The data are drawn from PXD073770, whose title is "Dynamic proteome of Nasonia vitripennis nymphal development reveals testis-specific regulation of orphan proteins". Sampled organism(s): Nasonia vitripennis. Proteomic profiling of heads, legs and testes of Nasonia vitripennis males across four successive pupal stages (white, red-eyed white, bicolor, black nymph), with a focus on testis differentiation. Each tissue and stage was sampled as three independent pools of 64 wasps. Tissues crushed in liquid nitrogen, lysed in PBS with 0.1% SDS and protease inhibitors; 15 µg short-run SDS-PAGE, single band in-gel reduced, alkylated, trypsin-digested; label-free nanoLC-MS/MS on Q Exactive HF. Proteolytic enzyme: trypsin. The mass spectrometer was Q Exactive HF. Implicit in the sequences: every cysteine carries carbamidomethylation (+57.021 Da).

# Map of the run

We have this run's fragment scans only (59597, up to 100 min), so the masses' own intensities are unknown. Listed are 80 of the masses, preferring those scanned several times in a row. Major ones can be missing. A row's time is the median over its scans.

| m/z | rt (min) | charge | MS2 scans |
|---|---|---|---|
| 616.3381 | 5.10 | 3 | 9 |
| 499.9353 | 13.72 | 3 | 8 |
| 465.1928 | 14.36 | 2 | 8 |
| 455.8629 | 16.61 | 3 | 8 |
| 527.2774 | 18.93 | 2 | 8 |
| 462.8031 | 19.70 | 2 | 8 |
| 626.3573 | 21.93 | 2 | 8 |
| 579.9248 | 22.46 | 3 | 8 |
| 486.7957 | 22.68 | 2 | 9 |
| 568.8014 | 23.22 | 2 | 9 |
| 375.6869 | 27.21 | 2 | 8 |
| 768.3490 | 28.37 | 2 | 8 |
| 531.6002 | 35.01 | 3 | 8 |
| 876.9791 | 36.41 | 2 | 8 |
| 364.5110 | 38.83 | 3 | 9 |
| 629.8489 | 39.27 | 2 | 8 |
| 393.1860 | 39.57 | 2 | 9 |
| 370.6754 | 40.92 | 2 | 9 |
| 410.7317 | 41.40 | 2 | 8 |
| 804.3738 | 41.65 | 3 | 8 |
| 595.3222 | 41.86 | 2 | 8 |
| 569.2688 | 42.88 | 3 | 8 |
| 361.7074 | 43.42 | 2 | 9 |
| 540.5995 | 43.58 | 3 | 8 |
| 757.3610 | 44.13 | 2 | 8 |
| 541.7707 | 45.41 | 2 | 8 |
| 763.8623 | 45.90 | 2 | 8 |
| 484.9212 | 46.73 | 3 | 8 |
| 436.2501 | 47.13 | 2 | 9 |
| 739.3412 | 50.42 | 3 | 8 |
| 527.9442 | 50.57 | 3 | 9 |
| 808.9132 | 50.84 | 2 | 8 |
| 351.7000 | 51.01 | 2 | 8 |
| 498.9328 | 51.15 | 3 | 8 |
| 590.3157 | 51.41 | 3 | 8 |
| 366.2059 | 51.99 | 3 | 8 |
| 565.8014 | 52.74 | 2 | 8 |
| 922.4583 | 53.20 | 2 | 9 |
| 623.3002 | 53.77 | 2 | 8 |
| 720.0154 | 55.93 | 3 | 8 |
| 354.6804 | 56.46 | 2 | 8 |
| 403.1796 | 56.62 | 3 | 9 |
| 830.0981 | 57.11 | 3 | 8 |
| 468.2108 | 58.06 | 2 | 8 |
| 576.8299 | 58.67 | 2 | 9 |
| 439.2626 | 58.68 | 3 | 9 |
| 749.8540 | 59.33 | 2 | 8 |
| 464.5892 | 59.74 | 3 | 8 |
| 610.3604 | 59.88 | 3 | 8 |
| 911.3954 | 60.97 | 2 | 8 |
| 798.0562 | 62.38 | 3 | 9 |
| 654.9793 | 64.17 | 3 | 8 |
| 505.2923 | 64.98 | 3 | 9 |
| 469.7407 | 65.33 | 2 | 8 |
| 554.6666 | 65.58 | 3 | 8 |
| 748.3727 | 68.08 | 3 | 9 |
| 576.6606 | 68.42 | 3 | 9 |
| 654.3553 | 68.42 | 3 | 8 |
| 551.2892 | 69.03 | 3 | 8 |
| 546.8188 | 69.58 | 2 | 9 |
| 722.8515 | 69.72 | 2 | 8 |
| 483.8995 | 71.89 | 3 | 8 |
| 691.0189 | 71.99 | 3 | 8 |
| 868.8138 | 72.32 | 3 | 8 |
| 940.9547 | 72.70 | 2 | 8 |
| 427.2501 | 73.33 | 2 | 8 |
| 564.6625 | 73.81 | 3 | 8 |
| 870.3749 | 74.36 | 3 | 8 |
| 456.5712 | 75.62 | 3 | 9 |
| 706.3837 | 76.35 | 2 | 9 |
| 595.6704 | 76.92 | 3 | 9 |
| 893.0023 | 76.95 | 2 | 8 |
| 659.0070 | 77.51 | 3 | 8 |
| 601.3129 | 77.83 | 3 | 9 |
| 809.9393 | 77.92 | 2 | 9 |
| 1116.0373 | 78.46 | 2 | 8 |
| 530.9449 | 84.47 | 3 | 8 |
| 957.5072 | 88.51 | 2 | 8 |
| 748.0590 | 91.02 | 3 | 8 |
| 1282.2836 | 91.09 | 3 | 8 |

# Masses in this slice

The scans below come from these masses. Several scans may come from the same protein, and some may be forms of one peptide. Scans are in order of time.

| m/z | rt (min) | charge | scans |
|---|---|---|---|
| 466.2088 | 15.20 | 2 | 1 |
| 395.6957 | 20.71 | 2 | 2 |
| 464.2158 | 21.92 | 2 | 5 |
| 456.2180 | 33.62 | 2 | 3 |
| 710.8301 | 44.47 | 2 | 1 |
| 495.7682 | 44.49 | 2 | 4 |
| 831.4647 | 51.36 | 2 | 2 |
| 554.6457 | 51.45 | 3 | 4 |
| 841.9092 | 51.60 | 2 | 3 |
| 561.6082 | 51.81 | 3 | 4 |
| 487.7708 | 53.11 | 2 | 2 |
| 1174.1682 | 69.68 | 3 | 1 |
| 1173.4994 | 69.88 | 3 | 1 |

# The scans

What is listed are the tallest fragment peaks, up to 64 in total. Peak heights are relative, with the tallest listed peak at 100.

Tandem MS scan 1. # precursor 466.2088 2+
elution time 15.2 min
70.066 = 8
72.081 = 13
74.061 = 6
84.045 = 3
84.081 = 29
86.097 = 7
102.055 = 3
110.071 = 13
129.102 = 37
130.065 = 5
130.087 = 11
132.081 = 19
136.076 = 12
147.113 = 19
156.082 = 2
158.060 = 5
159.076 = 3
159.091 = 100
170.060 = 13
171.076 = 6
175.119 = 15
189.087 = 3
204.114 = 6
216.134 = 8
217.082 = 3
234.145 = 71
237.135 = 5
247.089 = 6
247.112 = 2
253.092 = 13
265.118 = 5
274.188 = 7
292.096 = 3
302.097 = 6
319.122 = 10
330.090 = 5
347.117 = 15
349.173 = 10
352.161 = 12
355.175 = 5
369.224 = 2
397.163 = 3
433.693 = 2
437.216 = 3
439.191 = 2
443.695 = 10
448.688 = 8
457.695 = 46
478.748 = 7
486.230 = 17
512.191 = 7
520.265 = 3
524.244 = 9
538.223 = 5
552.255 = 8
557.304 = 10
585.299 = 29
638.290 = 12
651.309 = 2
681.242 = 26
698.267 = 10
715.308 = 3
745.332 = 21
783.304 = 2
Peak annotations: 147.113 = y1, 234.145 = y2, 349.173 = y3, 486.230 = y4, 585.299 = y5, 745.332 = y6, 347.117 = b2, 698.267 = b5, 129.102 = y1-H2O, 130.087 = y1-NH3, 216.134 = y2-H2O, 319.122 = a2, 457.695 = precursor-NH3++, 237.135 = int(VH), 253.092 = int(HD), 352.161 = int(VHD), 397.163 = int(CVH), 439.191 = int(VHDS), 512.191 = int(CVHD), 72.081 = Imm-V, 84.081 = Imm-K-NH3, 110.071 = Imm-H, 159.091 = Imm-W
Assignment: WCVHDSK (99%)
Protein: Transferrin (A0A7M7QMN1)
Likely co-fragmented peptide: SGM(ox)NSFDR, 2+, precursor 465.19. Ions: 175.119 = y1, 292.096 = b3, 437.216 = y3, 524.244 = y4, 638.290 = y5

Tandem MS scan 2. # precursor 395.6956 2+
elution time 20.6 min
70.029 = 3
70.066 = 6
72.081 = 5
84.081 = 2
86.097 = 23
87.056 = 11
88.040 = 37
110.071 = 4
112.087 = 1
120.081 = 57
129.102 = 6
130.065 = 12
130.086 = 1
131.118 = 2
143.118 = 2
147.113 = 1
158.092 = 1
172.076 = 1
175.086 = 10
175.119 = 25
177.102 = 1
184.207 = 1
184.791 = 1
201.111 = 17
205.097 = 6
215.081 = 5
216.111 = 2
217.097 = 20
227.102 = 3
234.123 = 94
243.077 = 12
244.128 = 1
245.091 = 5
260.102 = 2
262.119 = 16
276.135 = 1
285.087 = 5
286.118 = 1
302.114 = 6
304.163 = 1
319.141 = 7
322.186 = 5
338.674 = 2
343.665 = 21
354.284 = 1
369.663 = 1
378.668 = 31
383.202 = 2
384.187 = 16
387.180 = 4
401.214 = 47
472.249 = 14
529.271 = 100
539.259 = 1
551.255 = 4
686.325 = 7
Peak annotations: 175.119 = y1, 304.163 = y2, 401.214 = y3, 472.249 = y4, 529.271 = y5, 338.674 = y6++, 262.119 = b2, 319.141 = b3, 158.092 = y1-NH3, 383.202 = y3-H2O, 384.187 = y3-NH3, 245.091 = b2-NH3, 302.114 = b3-NH3, 87.056 = a1, 234.123 = a2, 387.180 = precursor-NH3++, 177.102 = int(FG-CO), 205.097 = int(FG), 227.102 = int(PE), 276.135 = int(FGA), 70.066 = Imm-P, 112.087 = Imm-R-NH3, 120.081 = Imm-F
Assignment: NFGAPER (99%)
Protein: Transferrin (A0A7M7QMN1)

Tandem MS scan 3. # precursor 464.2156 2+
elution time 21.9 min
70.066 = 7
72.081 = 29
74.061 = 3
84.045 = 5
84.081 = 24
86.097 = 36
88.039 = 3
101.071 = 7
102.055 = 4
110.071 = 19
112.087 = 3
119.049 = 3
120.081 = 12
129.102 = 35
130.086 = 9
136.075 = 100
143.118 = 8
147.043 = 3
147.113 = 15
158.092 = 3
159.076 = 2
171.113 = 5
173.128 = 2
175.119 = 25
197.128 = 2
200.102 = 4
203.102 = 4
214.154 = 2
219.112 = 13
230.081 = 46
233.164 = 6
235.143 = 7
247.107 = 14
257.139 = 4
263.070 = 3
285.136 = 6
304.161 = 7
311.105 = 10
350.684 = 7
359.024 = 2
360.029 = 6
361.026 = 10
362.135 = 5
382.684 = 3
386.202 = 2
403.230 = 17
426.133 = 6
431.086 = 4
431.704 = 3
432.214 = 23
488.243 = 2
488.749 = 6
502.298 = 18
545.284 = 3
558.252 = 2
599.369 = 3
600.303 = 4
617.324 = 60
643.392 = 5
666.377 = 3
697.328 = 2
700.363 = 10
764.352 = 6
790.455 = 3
Peak annotations: 175.119 = y1, 304.161 = y2, 403.230 = y3, 502.298 = y4, 617.324 = y5, 382.684 = y6++, 311.105 = b2, 426.133 = b3, 158.092 = y1-NH3, 386.202 = y3-NH3, 600.303 = y5-NH3, 700.363 = y6-CH4SO, 350.684 = y6-CH4SO++, 247.107 = b2-CH4SO, 362.135 = b3-CH4SO, 432.214 = precursor-CH4SO++, 263.070 = int(M(ox)D), 72.081 = Imm-V, 84.045 = Imm-E-H2O, 88.039 = Imm-D, 102.055 = Imm-E, 112.087 = Imm-R-NH3, 136.075 = Imm-Y
Assignment: YM(ox)DVVER (99%)
Protein: Transferrin (A0A7M7QMN1)

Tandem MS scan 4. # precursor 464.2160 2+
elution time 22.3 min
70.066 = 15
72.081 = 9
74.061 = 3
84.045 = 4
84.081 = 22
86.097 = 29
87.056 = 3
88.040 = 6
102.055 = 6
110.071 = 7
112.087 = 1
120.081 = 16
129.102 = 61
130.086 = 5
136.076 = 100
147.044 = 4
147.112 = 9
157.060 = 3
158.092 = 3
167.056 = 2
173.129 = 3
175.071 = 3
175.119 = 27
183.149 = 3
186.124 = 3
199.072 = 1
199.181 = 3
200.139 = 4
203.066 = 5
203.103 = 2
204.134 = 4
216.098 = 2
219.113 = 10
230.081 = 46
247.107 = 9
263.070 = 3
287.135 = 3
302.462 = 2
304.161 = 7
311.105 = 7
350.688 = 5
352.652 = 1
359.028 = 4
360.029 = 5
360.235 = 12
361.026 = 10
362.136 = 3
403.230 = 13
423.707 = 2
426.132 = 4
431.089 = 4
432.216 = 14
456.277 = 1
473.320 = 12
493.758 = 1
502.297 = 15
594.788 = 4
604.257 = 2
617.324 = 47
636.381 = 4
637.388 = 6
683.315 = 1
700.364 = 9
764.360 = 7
The same precursor as scan 3 and at about the same time. Shared peaks include scan 3's b2, b3, y1, y2, y3, y4 and y5.
Peak annotations: 175.119 = y1, 304.161 = y2, 403.230 = y3, 502.297 = y4, 617.324 = y5, 764.360 = y6, 311.105 = b2, 426.132 = b3, 158.092 = y1-NH3, 287.135 = y2-NH3, 700.364 = y6-CH4SO, 247.107 = b2-CH4SO, 362.136 = b3-CH4SO, 432.216 = precursor-CH4SO++, 72.081 = Imm-V, 84.045 = Imm-E-H2O, 88.040 = Imm-D, 102.055 = Imm-E, 112.087 = Imm-R-NH3, 136.076 = Imm-Y
Assignment: YM(ox)DVVER (99%)
Protein: Transferrin (A0A7M7QMN1)
Likely co-fragmented peptide: AKSDSDFYIGKR, 3+, precursor 462.90. Ions: 200.139 = b2, 360.235 = y3, 473.320 = y4, 604.257 = b6, 636.381 = y5

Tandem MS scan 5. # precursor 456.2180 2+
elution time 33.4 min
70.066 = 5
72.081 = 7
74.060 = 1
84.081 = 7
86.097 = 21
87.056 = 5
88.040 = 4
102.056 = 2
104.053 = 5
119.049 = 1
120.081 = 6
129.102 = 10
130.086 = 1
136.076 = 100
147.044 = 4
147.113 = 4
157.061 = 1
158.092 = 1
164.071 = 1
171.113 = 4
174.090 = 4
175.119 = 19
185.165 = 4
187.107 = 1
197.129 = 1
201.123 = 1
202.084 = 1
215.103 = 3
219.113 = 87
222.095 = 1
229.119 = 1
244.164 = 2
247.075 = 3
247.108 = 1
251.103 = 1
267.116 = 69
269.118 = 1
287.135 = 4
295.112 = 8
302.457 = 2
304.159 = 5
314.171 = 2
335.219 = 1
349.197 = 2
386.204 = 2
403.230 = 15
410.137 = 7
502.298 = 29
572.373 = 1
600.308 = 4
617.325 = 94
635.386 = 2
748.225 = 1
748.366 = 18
Relative to scan 3, this peptide measures about 16.00 Da lighter. Shared peaks include scan 3's y1, y2, y3, y4 and y5. Moved by the same mass: scan 3's b2 to 295.112, b3 to 410.137.
Peak annotations: 175.119 = y1, 304.159 = y2, 403.230 = y3, 502.298 = y4, 617.325 = y5, 748.366 = y6, 295.112 = b2, 410.137 = b3, 158.092 = y1-NH3, 287.135 = y2-NH3, 386.204 = y3-NH3, 267.116 = a2, 187.107 = int(DV-CO), 201.123 = int(VE-CO), 215.103 = int(DV), 229.119 = int(VE), 247.075 = int(MD), 314.171 = int(DVV), 72.081 = Imm-V, 88.040 = Imm-D, 102.056 = Imm-E, 104.053 = Imm-M, 136.076 = Imm-Y
Assignment: YMDVVER (99%)
Protein: Transferrin (A0A7M7QMN1)

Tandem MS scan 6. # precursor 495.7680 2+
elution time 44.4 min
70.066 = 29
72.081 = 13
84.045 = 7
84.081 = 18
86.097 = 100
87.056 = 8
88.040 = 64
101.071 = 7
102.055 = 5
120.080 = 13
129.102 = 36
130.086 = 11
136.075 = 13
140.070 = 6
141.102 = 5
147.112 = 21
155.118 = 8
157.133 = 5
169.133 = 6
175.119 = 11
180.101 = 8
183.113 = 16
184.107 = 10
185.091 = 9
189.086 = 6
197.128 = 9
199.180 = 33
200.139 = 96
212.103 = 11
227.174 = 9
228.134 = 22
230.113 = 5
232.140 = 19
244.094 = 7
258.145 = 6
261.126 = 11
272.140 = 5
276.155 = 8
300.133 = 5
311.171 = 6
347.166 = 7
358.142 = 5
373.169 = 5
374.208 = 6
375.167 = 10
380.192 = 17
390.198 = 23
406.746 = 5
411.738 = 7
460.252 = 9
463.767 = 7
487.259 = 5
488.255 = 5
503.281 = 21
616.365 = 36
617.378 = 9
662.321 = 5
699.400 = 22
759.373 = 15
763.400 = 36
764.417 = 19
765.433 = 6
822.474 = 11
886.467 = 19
Peak annotations: 147.112 = y1, 276.155 = y2, 390.198 = y3, 503.281 = y4, 616.365 = y5, 763.400 = y6, 228.134 = b2, 375.167 = b3, 488.255 = b4, 129.102 = y1-H2O, 130.086 = y1-NH3, 258.145 = y2-H2O, 373.169 = y3-NH3, 699.400 = y6-CH4SO, 311.171 = b3-CH4SO, 358.142 = b3-NH3, 87.056 = a1, 200.139 = a2, 463.767 = precursor-CH4SO++, 199.180 = int(LL-CO), 227.174 = int(LL), 244.094 = int(NE), 261.126 = int(LM(ox)), 374.208 = int(LM(ox)L), 84.045 = Imm-E-H2O, 84.081 = Imm-K-NH3, 86.097 = Imm-L/I, 102.055 = Imm-E
Assignment: NLM(ox)LLNEK (99%)
Protein: Transferrin (A0A7M7QMN1)

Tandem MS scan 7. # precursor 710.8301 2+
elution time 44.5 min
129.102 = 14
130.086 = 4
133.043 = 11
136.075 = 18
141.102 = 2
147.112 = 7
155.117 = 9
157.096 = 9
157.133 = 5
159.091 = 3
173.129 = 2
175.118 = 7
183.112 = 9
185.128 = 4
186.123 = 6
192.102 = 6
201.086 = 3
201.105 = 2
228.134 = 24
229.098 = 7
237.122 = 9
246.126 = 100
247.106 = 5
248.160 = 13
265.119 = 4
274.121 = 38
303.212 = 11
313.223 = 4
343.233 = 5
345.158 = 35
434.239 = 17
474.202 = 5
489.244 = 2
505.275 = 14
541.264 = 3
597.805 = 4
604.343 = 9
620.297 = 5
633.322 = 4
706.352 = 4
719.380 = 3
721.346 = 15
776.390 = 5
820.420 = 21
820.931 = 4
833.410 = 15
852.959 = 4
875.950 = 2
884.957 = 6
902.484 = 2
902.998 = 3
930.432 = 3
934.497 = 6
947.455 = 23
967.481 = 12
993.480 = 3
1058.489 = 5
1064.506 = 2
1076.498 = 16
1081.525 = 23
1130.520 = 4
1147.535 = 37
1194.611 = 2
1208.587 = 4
Peak annotations: 147.112 = y1, 248.160 = y2, 434.239 = y3, 505.275 = y4, 604.343 = y5, 776.390 = y7, 833.410 = y8, 947.455 = y9, 1076.498 = y10, 1147.535 = y11, 274.121 = b2, 345.158 = b3, 474.202 = b4, 129.102 = y1-H2O, 130.086 = y1-NH3, 930.432 = y9-NH3, 1058.489 = y10-H2O, 133.043 = a1, 246.126 = a2, 157.133 = int(LA-CO), 185.128 = int(LA), 201.086 = int(AE), 159.091 = Imm-W
Assignment: CLAENGGDVAWTK (99%)
Protein: Transferrin (A0A7M7QMN1)
Likely co-fragmented peptide: GVAINFVTSDDKR, 2+, precursor 711.37. Ions: 157.096 = b2, 175.118 = y1, 228.134 = b3, 303.212 = y2, 620.297 = y5, 721.346 = y6, 967.481 = y8, 1081.525 = y9, 1194.611 = y10

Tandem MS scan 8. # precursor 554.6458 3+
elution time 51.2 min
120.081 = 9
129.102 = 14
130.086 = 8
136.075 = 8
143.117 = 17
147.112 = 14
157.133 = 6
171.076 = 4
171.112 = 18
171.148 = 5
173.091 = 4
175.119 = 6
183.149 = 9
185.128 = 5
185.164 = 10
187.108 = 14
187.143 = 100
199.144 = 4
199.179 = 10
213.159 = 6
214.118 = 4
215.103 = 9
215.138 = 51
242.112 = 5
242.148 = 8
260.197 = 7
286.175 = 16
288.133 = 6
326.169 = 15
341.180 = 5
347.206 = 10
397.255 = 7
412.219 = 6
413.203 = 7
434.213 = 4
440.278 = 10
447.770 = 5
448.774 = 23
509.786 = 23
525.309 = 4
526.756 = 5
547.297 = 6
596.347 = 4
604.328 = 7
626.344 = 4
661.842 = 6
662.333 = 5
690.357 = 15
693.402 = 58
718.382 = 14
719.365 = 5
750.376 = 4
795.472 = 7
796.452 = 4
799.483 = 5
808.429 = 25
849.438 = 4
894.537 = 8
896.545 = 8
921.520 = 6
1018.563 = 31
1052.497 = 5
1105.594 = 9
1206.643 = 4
Peak annotations: 147.112 = y1, 260.197 = y2, 397.255 = y3, 525.309 = y4, 596.347 = y5, 693.402 = y6, 347.206 = y6++, 808.429 = y7, 921.520 = y8, 1018.563 = y9, 509.786 = y9++, 1105.594 = y10, 1206.643 = y11, 215.138 = b2, 286.175 = b3, 129.102 = y1-H2O, 130.086 = y1-NH3, 626.344 = b7-H2O, 187.143 = a2, 143.117 = int(AV-CO), 157.133 = int(LA-CO), 171.112 = int(AV), 173.091 = int(AT), 185.128 = int(LA), 242.148 = int(AVA), 326.169 = int(PID), 413.203 = int(SPID), 434.213 = int(PAQH), 547.297 = int(PAQHL)
Assignment: TLAVATSPIDPAQHLK (99%)
Protein: Transferrin (A0A7M7QMN1)
Likely co-fragmented peptide: DVVDHIAVLK, 2+, precursor 554.82. Ions: 215.103 = b2, 750.376 = b7, 795.472 = y7, 849.438 = b8, 894.537 = y8

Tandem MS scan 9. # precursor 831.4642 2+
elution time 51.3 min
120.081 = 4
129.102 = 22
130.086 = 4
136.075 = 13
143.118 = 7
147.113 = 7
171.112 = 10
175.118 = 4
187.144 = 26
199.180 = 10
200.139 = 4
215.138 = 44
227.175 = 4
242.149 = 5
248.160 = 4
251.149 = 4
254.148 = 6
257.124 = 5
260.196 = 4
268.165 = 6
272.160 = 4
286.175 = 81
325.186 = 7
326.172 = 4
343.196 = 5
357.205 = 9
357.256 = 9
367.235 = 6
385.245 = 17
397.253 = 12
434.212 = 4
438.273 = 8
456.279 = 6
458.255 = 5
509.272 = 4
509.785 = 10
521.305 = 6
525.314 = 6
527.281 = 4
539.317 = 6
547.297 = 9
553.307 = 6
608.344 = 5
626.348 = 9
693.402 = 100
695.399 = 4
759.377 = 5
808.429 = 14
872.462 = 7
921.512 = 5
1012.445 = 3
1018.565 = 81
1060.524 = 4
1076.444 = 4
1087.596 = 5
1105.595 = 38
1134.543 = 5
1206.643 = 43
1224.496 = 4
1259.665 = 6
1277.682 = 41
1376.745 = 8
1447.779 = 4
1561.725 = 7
Same neutral mass as scan 8, at another charge and at about the same time. The peaks in common include scan 8's y4, y6, y7, y8, y9, y9++, y10 and y11.
Peak annotations: 147.113 = y1, 260.196 = y2, 397.253 = y3, 525.314 = y4, 693.402 = y6, 808.429 = y7, 921.512 = y8, 1018.565 = y9, 509.785 = y9++, 1105.595 = y10, 553.307 = y10++, 1206.643 = y11, 1277.682 = y12, 1376.745 = y13, 1447.779 = y14, 215.138 = b2, 286.175 = b3, 385.245 = b4, 456.279 = b5, 129.102 = y1-H2O, 130.086 = y1-NH3, 1087.596 = y10-H2O, 1259.665 = y12-H2O, 268.165 = b3-H2O, 367.235 = b4-H2O, 438.273 = b5-H2O, 539.317 = b6-H2O, 626.348 = b7-H2O, 187.144 = a2, 143.118 = int(AV-CO), 171.112 = int(AV), 242.149 = int(AVA), 251.149 = int(HL), 254.148 = int(VAT-H2O), 272.160 = int(VAT), 326.172 = int(PID), 343.196 = int(AVAT), 434.212 = int(PAQH), 547.297 = int(PAQHL)
Assignment: TLAVATSPIDPAQHLK (99%)
Protein: Transferrin (A0A7M7QMN1)

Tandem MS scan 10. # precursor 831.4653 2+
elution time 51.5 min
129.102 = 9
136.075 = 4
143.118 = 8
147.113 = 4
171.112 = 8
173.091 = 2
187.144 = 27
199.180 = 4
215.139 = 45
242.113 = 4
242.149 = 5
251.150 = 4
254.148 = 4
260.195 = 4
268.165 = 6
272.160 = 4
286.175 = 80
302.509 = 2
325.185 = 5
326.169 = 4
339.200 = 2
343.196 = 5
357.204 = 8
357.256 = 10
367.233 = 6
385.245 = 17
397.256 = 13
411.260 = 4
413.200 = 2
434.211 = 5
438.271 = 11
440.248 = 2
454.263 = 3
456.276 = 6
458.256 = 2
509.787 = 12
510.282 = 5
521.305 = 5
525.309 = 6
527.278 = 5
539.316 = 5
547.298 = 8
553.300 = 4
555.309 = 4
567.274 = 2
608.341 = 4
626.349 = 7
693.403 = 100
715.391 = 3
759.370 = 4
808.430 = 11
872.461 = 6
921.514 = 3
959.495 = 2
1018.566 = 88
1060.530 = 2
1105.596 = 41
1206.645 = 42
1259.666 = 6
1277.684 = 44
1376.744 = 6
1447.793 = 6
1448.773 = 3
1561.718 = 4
Same neutral mass as scan 8, at another charge and at about the same time. Shared peaks include scan 8's y4, y6, y7, y8, y9, y9++, y10 and y11.
Peak annotations: 147.113 = y1, 260.195 = y2, 397.256 = y3, 525.309 = y4, 693.403 = y6, 808.430 = y7, 921.514 = y8, 1018.566 = y9, 509.787 = y9++, 1105.596 = y10, 553.300 = y10++, 1206.645 = y11, 1277.684 = y12, 1376.744 = y13, 1447.793 = y14, 215.139 = b2, 286.175 = b3, 385.245 = b4, 456.276 = b5, 129.102 = y1-H2O, 1259.666 = y12-H2O, 715.391 = y14-H2O++, 268.165 = b3-H2O, 367.233 = b4-H2O, 438.271 = b5-H2O, 539.316 = b6-H2O, 626.349 = b7-H2O, 187.144 = a2, 143.118 = int(AV-CO), 171.112 = int(AV), 173.091 = int(AT), 242.149 = int(AVA), 251.150 = int(HL), 254.148 = int(VAT-H2O), 272.160 = int(VAT), 326.169 = int(PID), 343.196 = int(AVAT), 413.200 = int(SPID), 434.211 = int(PAQH), 547.298 = int(PAQHL)
Assignment: TLAVATSPIDPAQHLK (99%)
Protein: Transferrin (A0A7M7QMN1)

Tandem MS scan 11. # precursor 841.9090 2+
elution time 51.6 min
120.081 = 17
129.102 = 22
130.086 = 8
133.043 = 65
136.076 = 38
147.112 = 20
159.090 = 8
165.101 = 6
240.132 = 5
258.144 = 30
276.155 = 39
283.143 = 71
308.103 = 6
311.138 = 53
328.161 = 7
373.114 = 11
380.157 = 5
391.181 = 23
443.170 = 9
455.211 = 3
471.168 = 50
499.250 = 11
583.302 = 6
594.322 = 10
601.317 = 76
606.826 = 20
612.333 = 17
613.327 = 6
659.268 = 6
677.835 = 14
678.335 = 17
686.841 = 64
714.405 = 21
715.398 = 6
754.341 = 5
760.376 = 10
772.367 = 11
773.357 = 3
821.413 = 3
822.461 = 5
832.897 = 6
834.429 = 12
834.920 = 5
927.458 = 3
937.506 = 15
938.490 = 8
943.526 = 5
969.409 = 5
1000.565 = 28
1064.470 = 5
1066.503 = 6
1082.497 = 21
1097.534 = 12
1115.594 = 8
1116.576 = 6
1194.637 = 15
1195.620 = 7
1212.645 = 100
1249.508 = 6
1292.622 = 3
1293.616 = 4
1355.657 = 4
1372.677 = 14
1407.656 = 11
Peak annotations: 147.112 = y1, 276.155 = y2, 391.181 = y3, 601.317 = y5, 714.405 = y6, 1000.565 = y9, 1115.594 = y10, 1212.645 = y11, 606.826 = y11++, 1372.677 = y12, 686.841 = y12++, 760.376 = y13++, 311.138 = b2, 471.168 = b3, 969.409 = b8, 1082.497 = b9, 1292.622 = b11, 1407.656 = b12, 129.102 = y1-H2O, 130.086 = y1-NH3, 258.144 = y2-H2O, 583.302 = y5-H2O, 1194.637 = y11-H2O, 1195.620 = y11-NH3, 1355.657 = y12-NH3, 677.835 = y12-H2O++, 283.143 = a2, 443.170 = a3, 832.897 = precursor-H2O++, 373.114 = int(CPD), 455.211 = int(PIDE), 499.250 = int(PDGTK), 612.333 = int(PDGTKL), 120.081 = Imm-F, 133.043 = Imm-C(cam), 136.076 = Imm-Y, 678.335 = y12-H2O++ isotope
Assignment: YFCPDGTKLPIDEK (99%)
Protein: Transferrin (A0A7M7QMN1)

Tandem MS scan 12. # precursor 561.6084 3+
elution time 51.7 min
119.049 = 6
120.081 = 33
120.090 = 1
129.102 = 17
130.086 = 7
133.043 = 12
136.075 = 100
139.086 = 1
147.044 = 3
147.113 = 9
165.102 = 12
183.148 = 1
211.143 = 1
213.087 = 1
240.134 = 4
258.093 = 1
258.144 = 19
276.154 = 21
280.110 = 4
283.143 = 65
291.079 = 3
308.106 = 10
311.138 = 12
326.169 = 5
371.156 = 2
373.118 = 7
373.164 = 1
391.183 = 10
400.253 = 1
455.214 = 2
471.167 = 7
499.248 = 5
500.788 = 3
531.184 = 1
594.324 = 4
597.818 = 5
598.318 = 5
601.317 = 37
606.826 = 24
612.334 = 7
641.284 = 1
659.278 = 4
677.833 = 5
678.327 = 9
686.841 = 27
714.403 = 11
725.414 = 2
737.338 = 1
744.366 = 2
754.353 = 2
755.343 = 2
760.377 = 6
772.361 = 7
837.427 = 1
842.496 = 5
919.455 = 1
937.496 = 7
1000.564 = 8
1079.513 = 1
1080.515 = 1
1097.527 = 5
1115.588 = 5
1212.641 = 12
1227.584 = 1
Same neutral mass as scan 11, in a different charge state and at about the same time. Recurring here: that scan's y5, y6, y9, y10, y11, y11++, y12++ and y13++.
Peak annotations: 147.113 = y1, 276.154 = y2, 391.183 = y3, 601.317 = y5, 714.403 = y6, 842.496 = y7, 1000.564 = y9, 500.788 = y9++, 1115.588 = y10, 1212.641 = y11, 606.826 = y11++, 686.841 = y12++, 760.377 = y13++, 311.138 = b2, 471.167 = b3, 129.102 = y1-H2O, 130.086 = y1-NH3, 258.144 = y2-H2O, 597.818 = y11-H2O++, 598.318 = y11-NH3++, 677.833 = y12-H2O++, 678.327 = y12-NH3++, 283.143 = a2, 183.148 = int(LP-CO), 211.143 = int(LP), 213.087 = int(PD), 280.110 = int(FC-CO), 308.106 = int(FC), 326.169 = int(PID), 371.156 = int(PDGT), 373.118 = int(CPD), 400.253 = int(GTKL), 455.214 = int(PIDE), 499.248 = int(PDGTK), 612.334 = int(PDGTKL), 120.081 = Imm-F, 133.043 = Imm-C(cam), 136.075 = Imm-Y
Assignment: YFCPDGTKLPIDEK (99%)
Protein: Transferrin (A0A7M7QMN1)

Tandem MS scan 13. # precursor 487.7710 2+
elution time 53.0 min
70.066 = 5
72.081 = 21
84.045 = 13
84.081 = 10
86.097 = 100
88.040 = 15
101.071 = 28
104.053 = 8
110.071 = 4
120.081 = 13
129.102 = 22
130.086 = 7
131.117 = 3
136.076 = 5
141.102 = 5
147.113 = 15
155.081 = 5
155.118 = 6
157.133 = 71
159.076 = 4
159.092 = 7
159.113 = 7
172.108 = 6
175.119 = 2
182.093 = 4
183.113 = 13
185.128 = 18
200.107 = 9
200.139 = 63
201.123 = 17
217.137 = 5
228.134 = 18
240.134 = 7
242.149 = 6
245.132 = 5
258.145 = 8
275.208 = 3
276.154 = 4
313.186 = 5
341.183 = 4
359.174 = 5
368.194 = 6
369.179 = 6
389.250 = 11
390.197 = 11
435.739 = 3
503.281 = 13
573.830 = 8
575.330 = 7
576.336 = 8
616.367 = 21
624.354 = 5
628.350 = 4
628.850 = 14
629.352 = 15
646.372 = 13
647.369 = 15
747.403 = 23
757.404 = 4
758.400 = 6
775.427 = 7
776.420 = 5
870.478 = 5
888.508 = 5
Compared with scan 6, this peptide measures about 15.99 Da lighter. Shared peaks include that scan's b2, y1, y2, y3, y4 and y5. Shifted by that mass: that scan's b3 to 359.174, y6 to 747.403.
Peak annotations: 147.113 = y1, 276.154 = y2, 390.197 = y3, 503.281 = y4, 616.367 = y5, 747.403 = y6, 228.134 = b2, 359.174 = b3, 129.102 = y1-H2O, 130.086 = y1-NH3, 258.145 = y2-H2O, 200.139 = a2, 84.045 = Imm-E-H2O, 84.081 = Imm-K-NH3, 86.097 = Imm-L/I, 104.053 = Imm-M
Assignment: NLMLLNEK (99%)
Protein: Transferrin (A0A7M7QMN1)

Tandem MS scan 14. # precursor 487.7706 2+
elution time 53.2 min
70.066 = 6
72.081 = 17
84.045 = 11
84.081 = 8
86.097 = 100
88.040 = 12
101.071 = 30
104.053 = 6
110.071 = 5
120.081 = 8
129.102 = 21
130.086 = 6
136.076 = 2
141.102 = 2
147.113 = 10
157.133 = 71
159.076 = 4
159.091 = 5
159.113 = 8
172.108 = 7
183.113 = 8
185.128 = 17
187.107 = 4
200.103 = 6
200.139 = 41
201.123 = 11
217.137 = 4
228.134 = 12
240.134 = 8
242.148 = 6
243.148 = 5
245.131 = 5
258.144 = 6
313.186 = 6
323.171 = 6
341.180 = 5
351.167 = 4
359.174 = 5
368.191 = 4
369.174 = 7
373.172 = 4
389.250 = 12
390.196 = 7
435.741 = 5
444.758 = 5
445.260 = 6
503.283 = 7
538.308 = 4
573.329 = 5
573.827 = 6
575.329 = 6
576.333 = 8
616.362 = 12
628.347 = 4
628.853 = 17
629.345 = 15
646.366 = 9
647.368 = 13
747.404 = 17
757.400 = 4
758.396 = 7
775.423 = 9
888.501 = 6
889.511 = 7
The same precursor as scan 13 and at about the same time. Recurring here: that scan's b2, b3, y1, y3, y4, y5 and y6.
Peak annotations: 147.113 = y1, 390.196 = y3, 503.283 = y4, 616.362 = y5, 747.404 = y6, 228.134 = b2, 359.174 = b3, 129.102 = y1-H2O, 130.086 = y1-NH3, 258.144 = y2-H2O, 373.172 = y3-NH3, 200.139 = a2, 84.045 = Imm-E-H2O, 84.081 = Imm-K-NH3, 86.097 = Imm-L/I, 104.053 = Imm-M
Assignment: NLMLLNEK (99%)
Protein: Transferrin (A0A7M7QMN1)
Likely co-fragmented peptide: ALQASVLQAWGGKK, 3+, precursor 486.28. Ions: 185.128 = b2, 313.186 = b3, 389.250 = y4, 575.329 = y5, 646.366 = y6

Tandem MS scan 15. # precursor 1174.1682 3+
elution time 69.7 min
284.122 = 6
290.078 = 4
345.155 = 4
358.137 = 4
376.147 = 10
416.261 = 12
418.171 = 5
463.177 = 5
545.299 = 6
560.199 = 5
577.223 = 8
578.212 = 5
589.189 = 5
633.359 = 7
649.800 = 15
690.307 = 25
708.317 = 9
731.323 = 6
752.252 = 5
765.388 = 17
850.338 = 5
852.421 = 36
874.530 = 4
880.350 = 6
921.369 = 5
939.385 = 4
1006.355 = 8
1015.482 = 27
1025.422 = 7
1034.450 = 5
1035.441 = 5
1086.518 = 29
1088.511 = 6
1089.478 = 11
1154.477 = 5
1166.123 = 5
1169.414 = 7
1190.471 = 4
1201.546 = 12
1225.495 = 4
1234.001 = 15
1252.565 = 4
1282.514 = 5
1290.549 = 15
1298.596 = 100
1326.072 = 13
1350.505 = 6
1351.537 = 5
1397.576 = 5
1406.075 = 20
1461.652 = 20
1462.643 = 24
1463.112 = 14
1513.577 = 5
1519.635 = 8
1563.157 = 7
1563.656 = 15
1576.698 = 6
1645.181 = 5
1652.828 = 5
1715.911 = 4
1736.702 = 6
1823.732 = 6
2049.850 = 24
Peak annotations: 416.261 = y4, 545.299 = y5, 765.388 = y7, 852.421 = y8, 1015.482 = y9, 1086.518 = y10, 1201.546 = y11, 1298.596 = y12, 649.800 = y12++, 1461.652 = y13, 731.323 = y13++, 1576.698 = y14, 1736.702 = y15, 1823.732 = y16, 2049.850 = y18, 1025.422 = y18++, 1089.478 = y19++, 1234.001 = y21++, 1290.549 = y22++, 1326.072 = y23++, 1462.643 = y25++, 1519.635 = y26++, 1563.157 = y27++, 708.317 = b6, 939.385 = b8, 1406.075 = b24++, 1225.495 = y21-NH3++, 376.147 = b3-H2O, 463.177 = b4-H2O, 577.223 = b5-H2O, 578.212 = b5-NH3, 690.307 = b6-H2O, 850.338 = b7-H2O, 921.369 = b8-H2O, 1034.450 = b9-H2O, 1035.441 = b9-NH3, 1397.576 = b24-NH3++, 284.122 = int(PDA), 290.078 = int(CE), 345.155 = int(LCA), 418.171 = int(CEK), 589.189 = int(PESCD), 752.252 = int(PESCDY), 1563.656 = y27++ isotope
Assignment: ETYSNLCALCEKPESCDYPDAYSGYEGALR picked at isotope +2 (99%)
Protein: Transferrin (A0A7M7QMN1)

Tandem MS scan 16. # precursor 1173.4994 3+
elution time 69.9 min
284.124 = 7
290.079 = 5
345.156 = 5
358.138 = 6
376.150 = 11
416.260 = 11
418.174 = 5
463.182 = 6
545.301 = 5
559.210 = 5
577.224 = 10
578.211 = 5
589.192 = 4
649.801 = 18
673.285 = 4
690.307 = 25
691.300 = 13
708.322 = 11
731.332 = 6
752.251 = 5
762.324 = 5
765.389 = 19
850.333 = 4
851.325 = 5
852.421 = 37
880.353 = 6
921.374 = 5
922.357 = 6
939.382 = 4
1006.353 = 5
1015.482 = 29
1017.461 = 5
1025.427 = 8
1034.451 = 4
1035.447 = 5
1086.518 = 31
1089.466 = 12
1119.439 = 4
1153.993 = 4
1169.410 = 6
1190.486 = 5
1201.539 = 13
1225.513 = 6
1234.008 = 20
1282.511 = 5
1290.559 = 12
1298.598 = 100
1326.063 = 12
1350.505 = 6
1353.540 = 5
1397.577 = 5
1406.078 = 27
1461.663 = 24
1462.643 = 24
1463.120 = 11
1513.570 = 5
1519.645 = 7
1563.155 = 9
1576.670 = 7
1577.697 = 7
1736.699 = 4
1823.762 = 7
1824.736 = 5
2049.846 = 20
Peak annotations: 416.260 = y4, 545.301 = y5, 765.389 = y7, 852.421 = y8, 1015.482 = y9, 1086.518 = y10, 1201.539 = y11, 1298.598 = y12, 649.801 = y12++, 1461.663 = y13, 731.332 = y13++, 1576.670 = y14, 1736.699 = y15, 1823.762 = y16, 2049.846 = y18, 1025.427 = y18++, 1089.466 = y19++, 1153.993 = y20++, 1234.008 = y21++, 1290.559 = y22++, 1326.063 = y23++, 1462.643 = y25++, 1519.645 = y26++, 1563.155 = y27++, 708.322 = b6, 939.382 = b8, 1406.078 = b24++, 1225.513 = y21-NH3++, 376.150 = b3-H2O, 463.182 = b4-H2O, 577.224 = b5-H2O, 578.211 = b5-NH3, 690.307 = b6-H2O, 691.300 = b6-NH3, 850.333 = b7-H2O, 851.325 = b7-NH3, 921.374 = b8-H2O, 922.357 = b8-NH3, 1034.451 = b9-H2O, 1035.447 = b9-NH3, 284.124 = int(PDA), 290.079 = int(CE), 345.156 = int(LCA), 418.174 = int(CEK), 589.192 = int(PESCD), 752.251 = int(PESCDY)
Assignment: ETYSNLCALCEKPESCDYPDAYSGYEGALR (99%)
Protein: Transferrin (A0A7M7QMN1)

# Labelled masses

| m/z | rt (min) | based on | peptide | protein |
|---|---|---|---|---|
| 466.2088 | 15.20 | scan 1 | WCVHDSK | Transferrin (A0A7M7QMN1) |
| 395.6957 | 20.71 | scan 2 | NFGAPER | Transferrin (A0A7M7QMN1) |
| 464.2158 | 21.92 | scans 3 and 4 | YM(ox)DVVER | Transferrin (A0A7M7QMN1) |
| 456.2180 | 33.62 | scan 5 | YMDVVER | Transferrin (A0A7M7QMN1) |
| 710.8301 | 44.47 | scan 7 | CLAENGGDVAWTK | Transferrin (A0A7M7QMN1) |
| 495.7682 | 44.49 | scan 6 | NLM(ox)LLNEK | Transferrin (A0A7M7QMN1) |
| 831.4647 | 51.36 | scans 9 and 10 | TLAVATSPIDPAQHLK | Transferrin (A0A7M7QMN1) |
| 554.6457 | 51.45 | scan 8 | TLAVATSPIDPAQHLK | Transferrin (A0A7M7QMN1) |
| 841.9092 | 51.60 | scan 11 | YFCPDGTKLPIDEK | Transferrin (A0A7M7QMN1) |
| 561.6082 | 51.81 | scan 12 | YFCPDGTKLPIDEK | Transferrin (A0A7M7QMN1) |
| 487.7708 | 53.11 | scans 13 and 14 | NLMLLNEK | Transferrin (A0A7M7QMN1) |
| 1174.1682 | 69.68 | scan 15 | ETYSNLCALCEKPESCDYPDAYSGYEGALR picked at isotope +2 | Transferrin (A0A7M7QMN1) |
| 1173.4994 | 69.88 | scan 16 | ETYSNLCALCEKPESCDYPDAYSGYEGALR | Transferrin (A0A7M7QMN1) |

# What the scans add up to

- Scans 1, 2, 3, 4, 5, 6, 7, 8, 9, 10, 11, 12, 13, 14, 15 and 16: 8 peptides of Transferrin (A0A7M7QMN1). These scans cover residues 207-249, 295-308, 355-378, 382-395 and 399-405 of its 724 residues.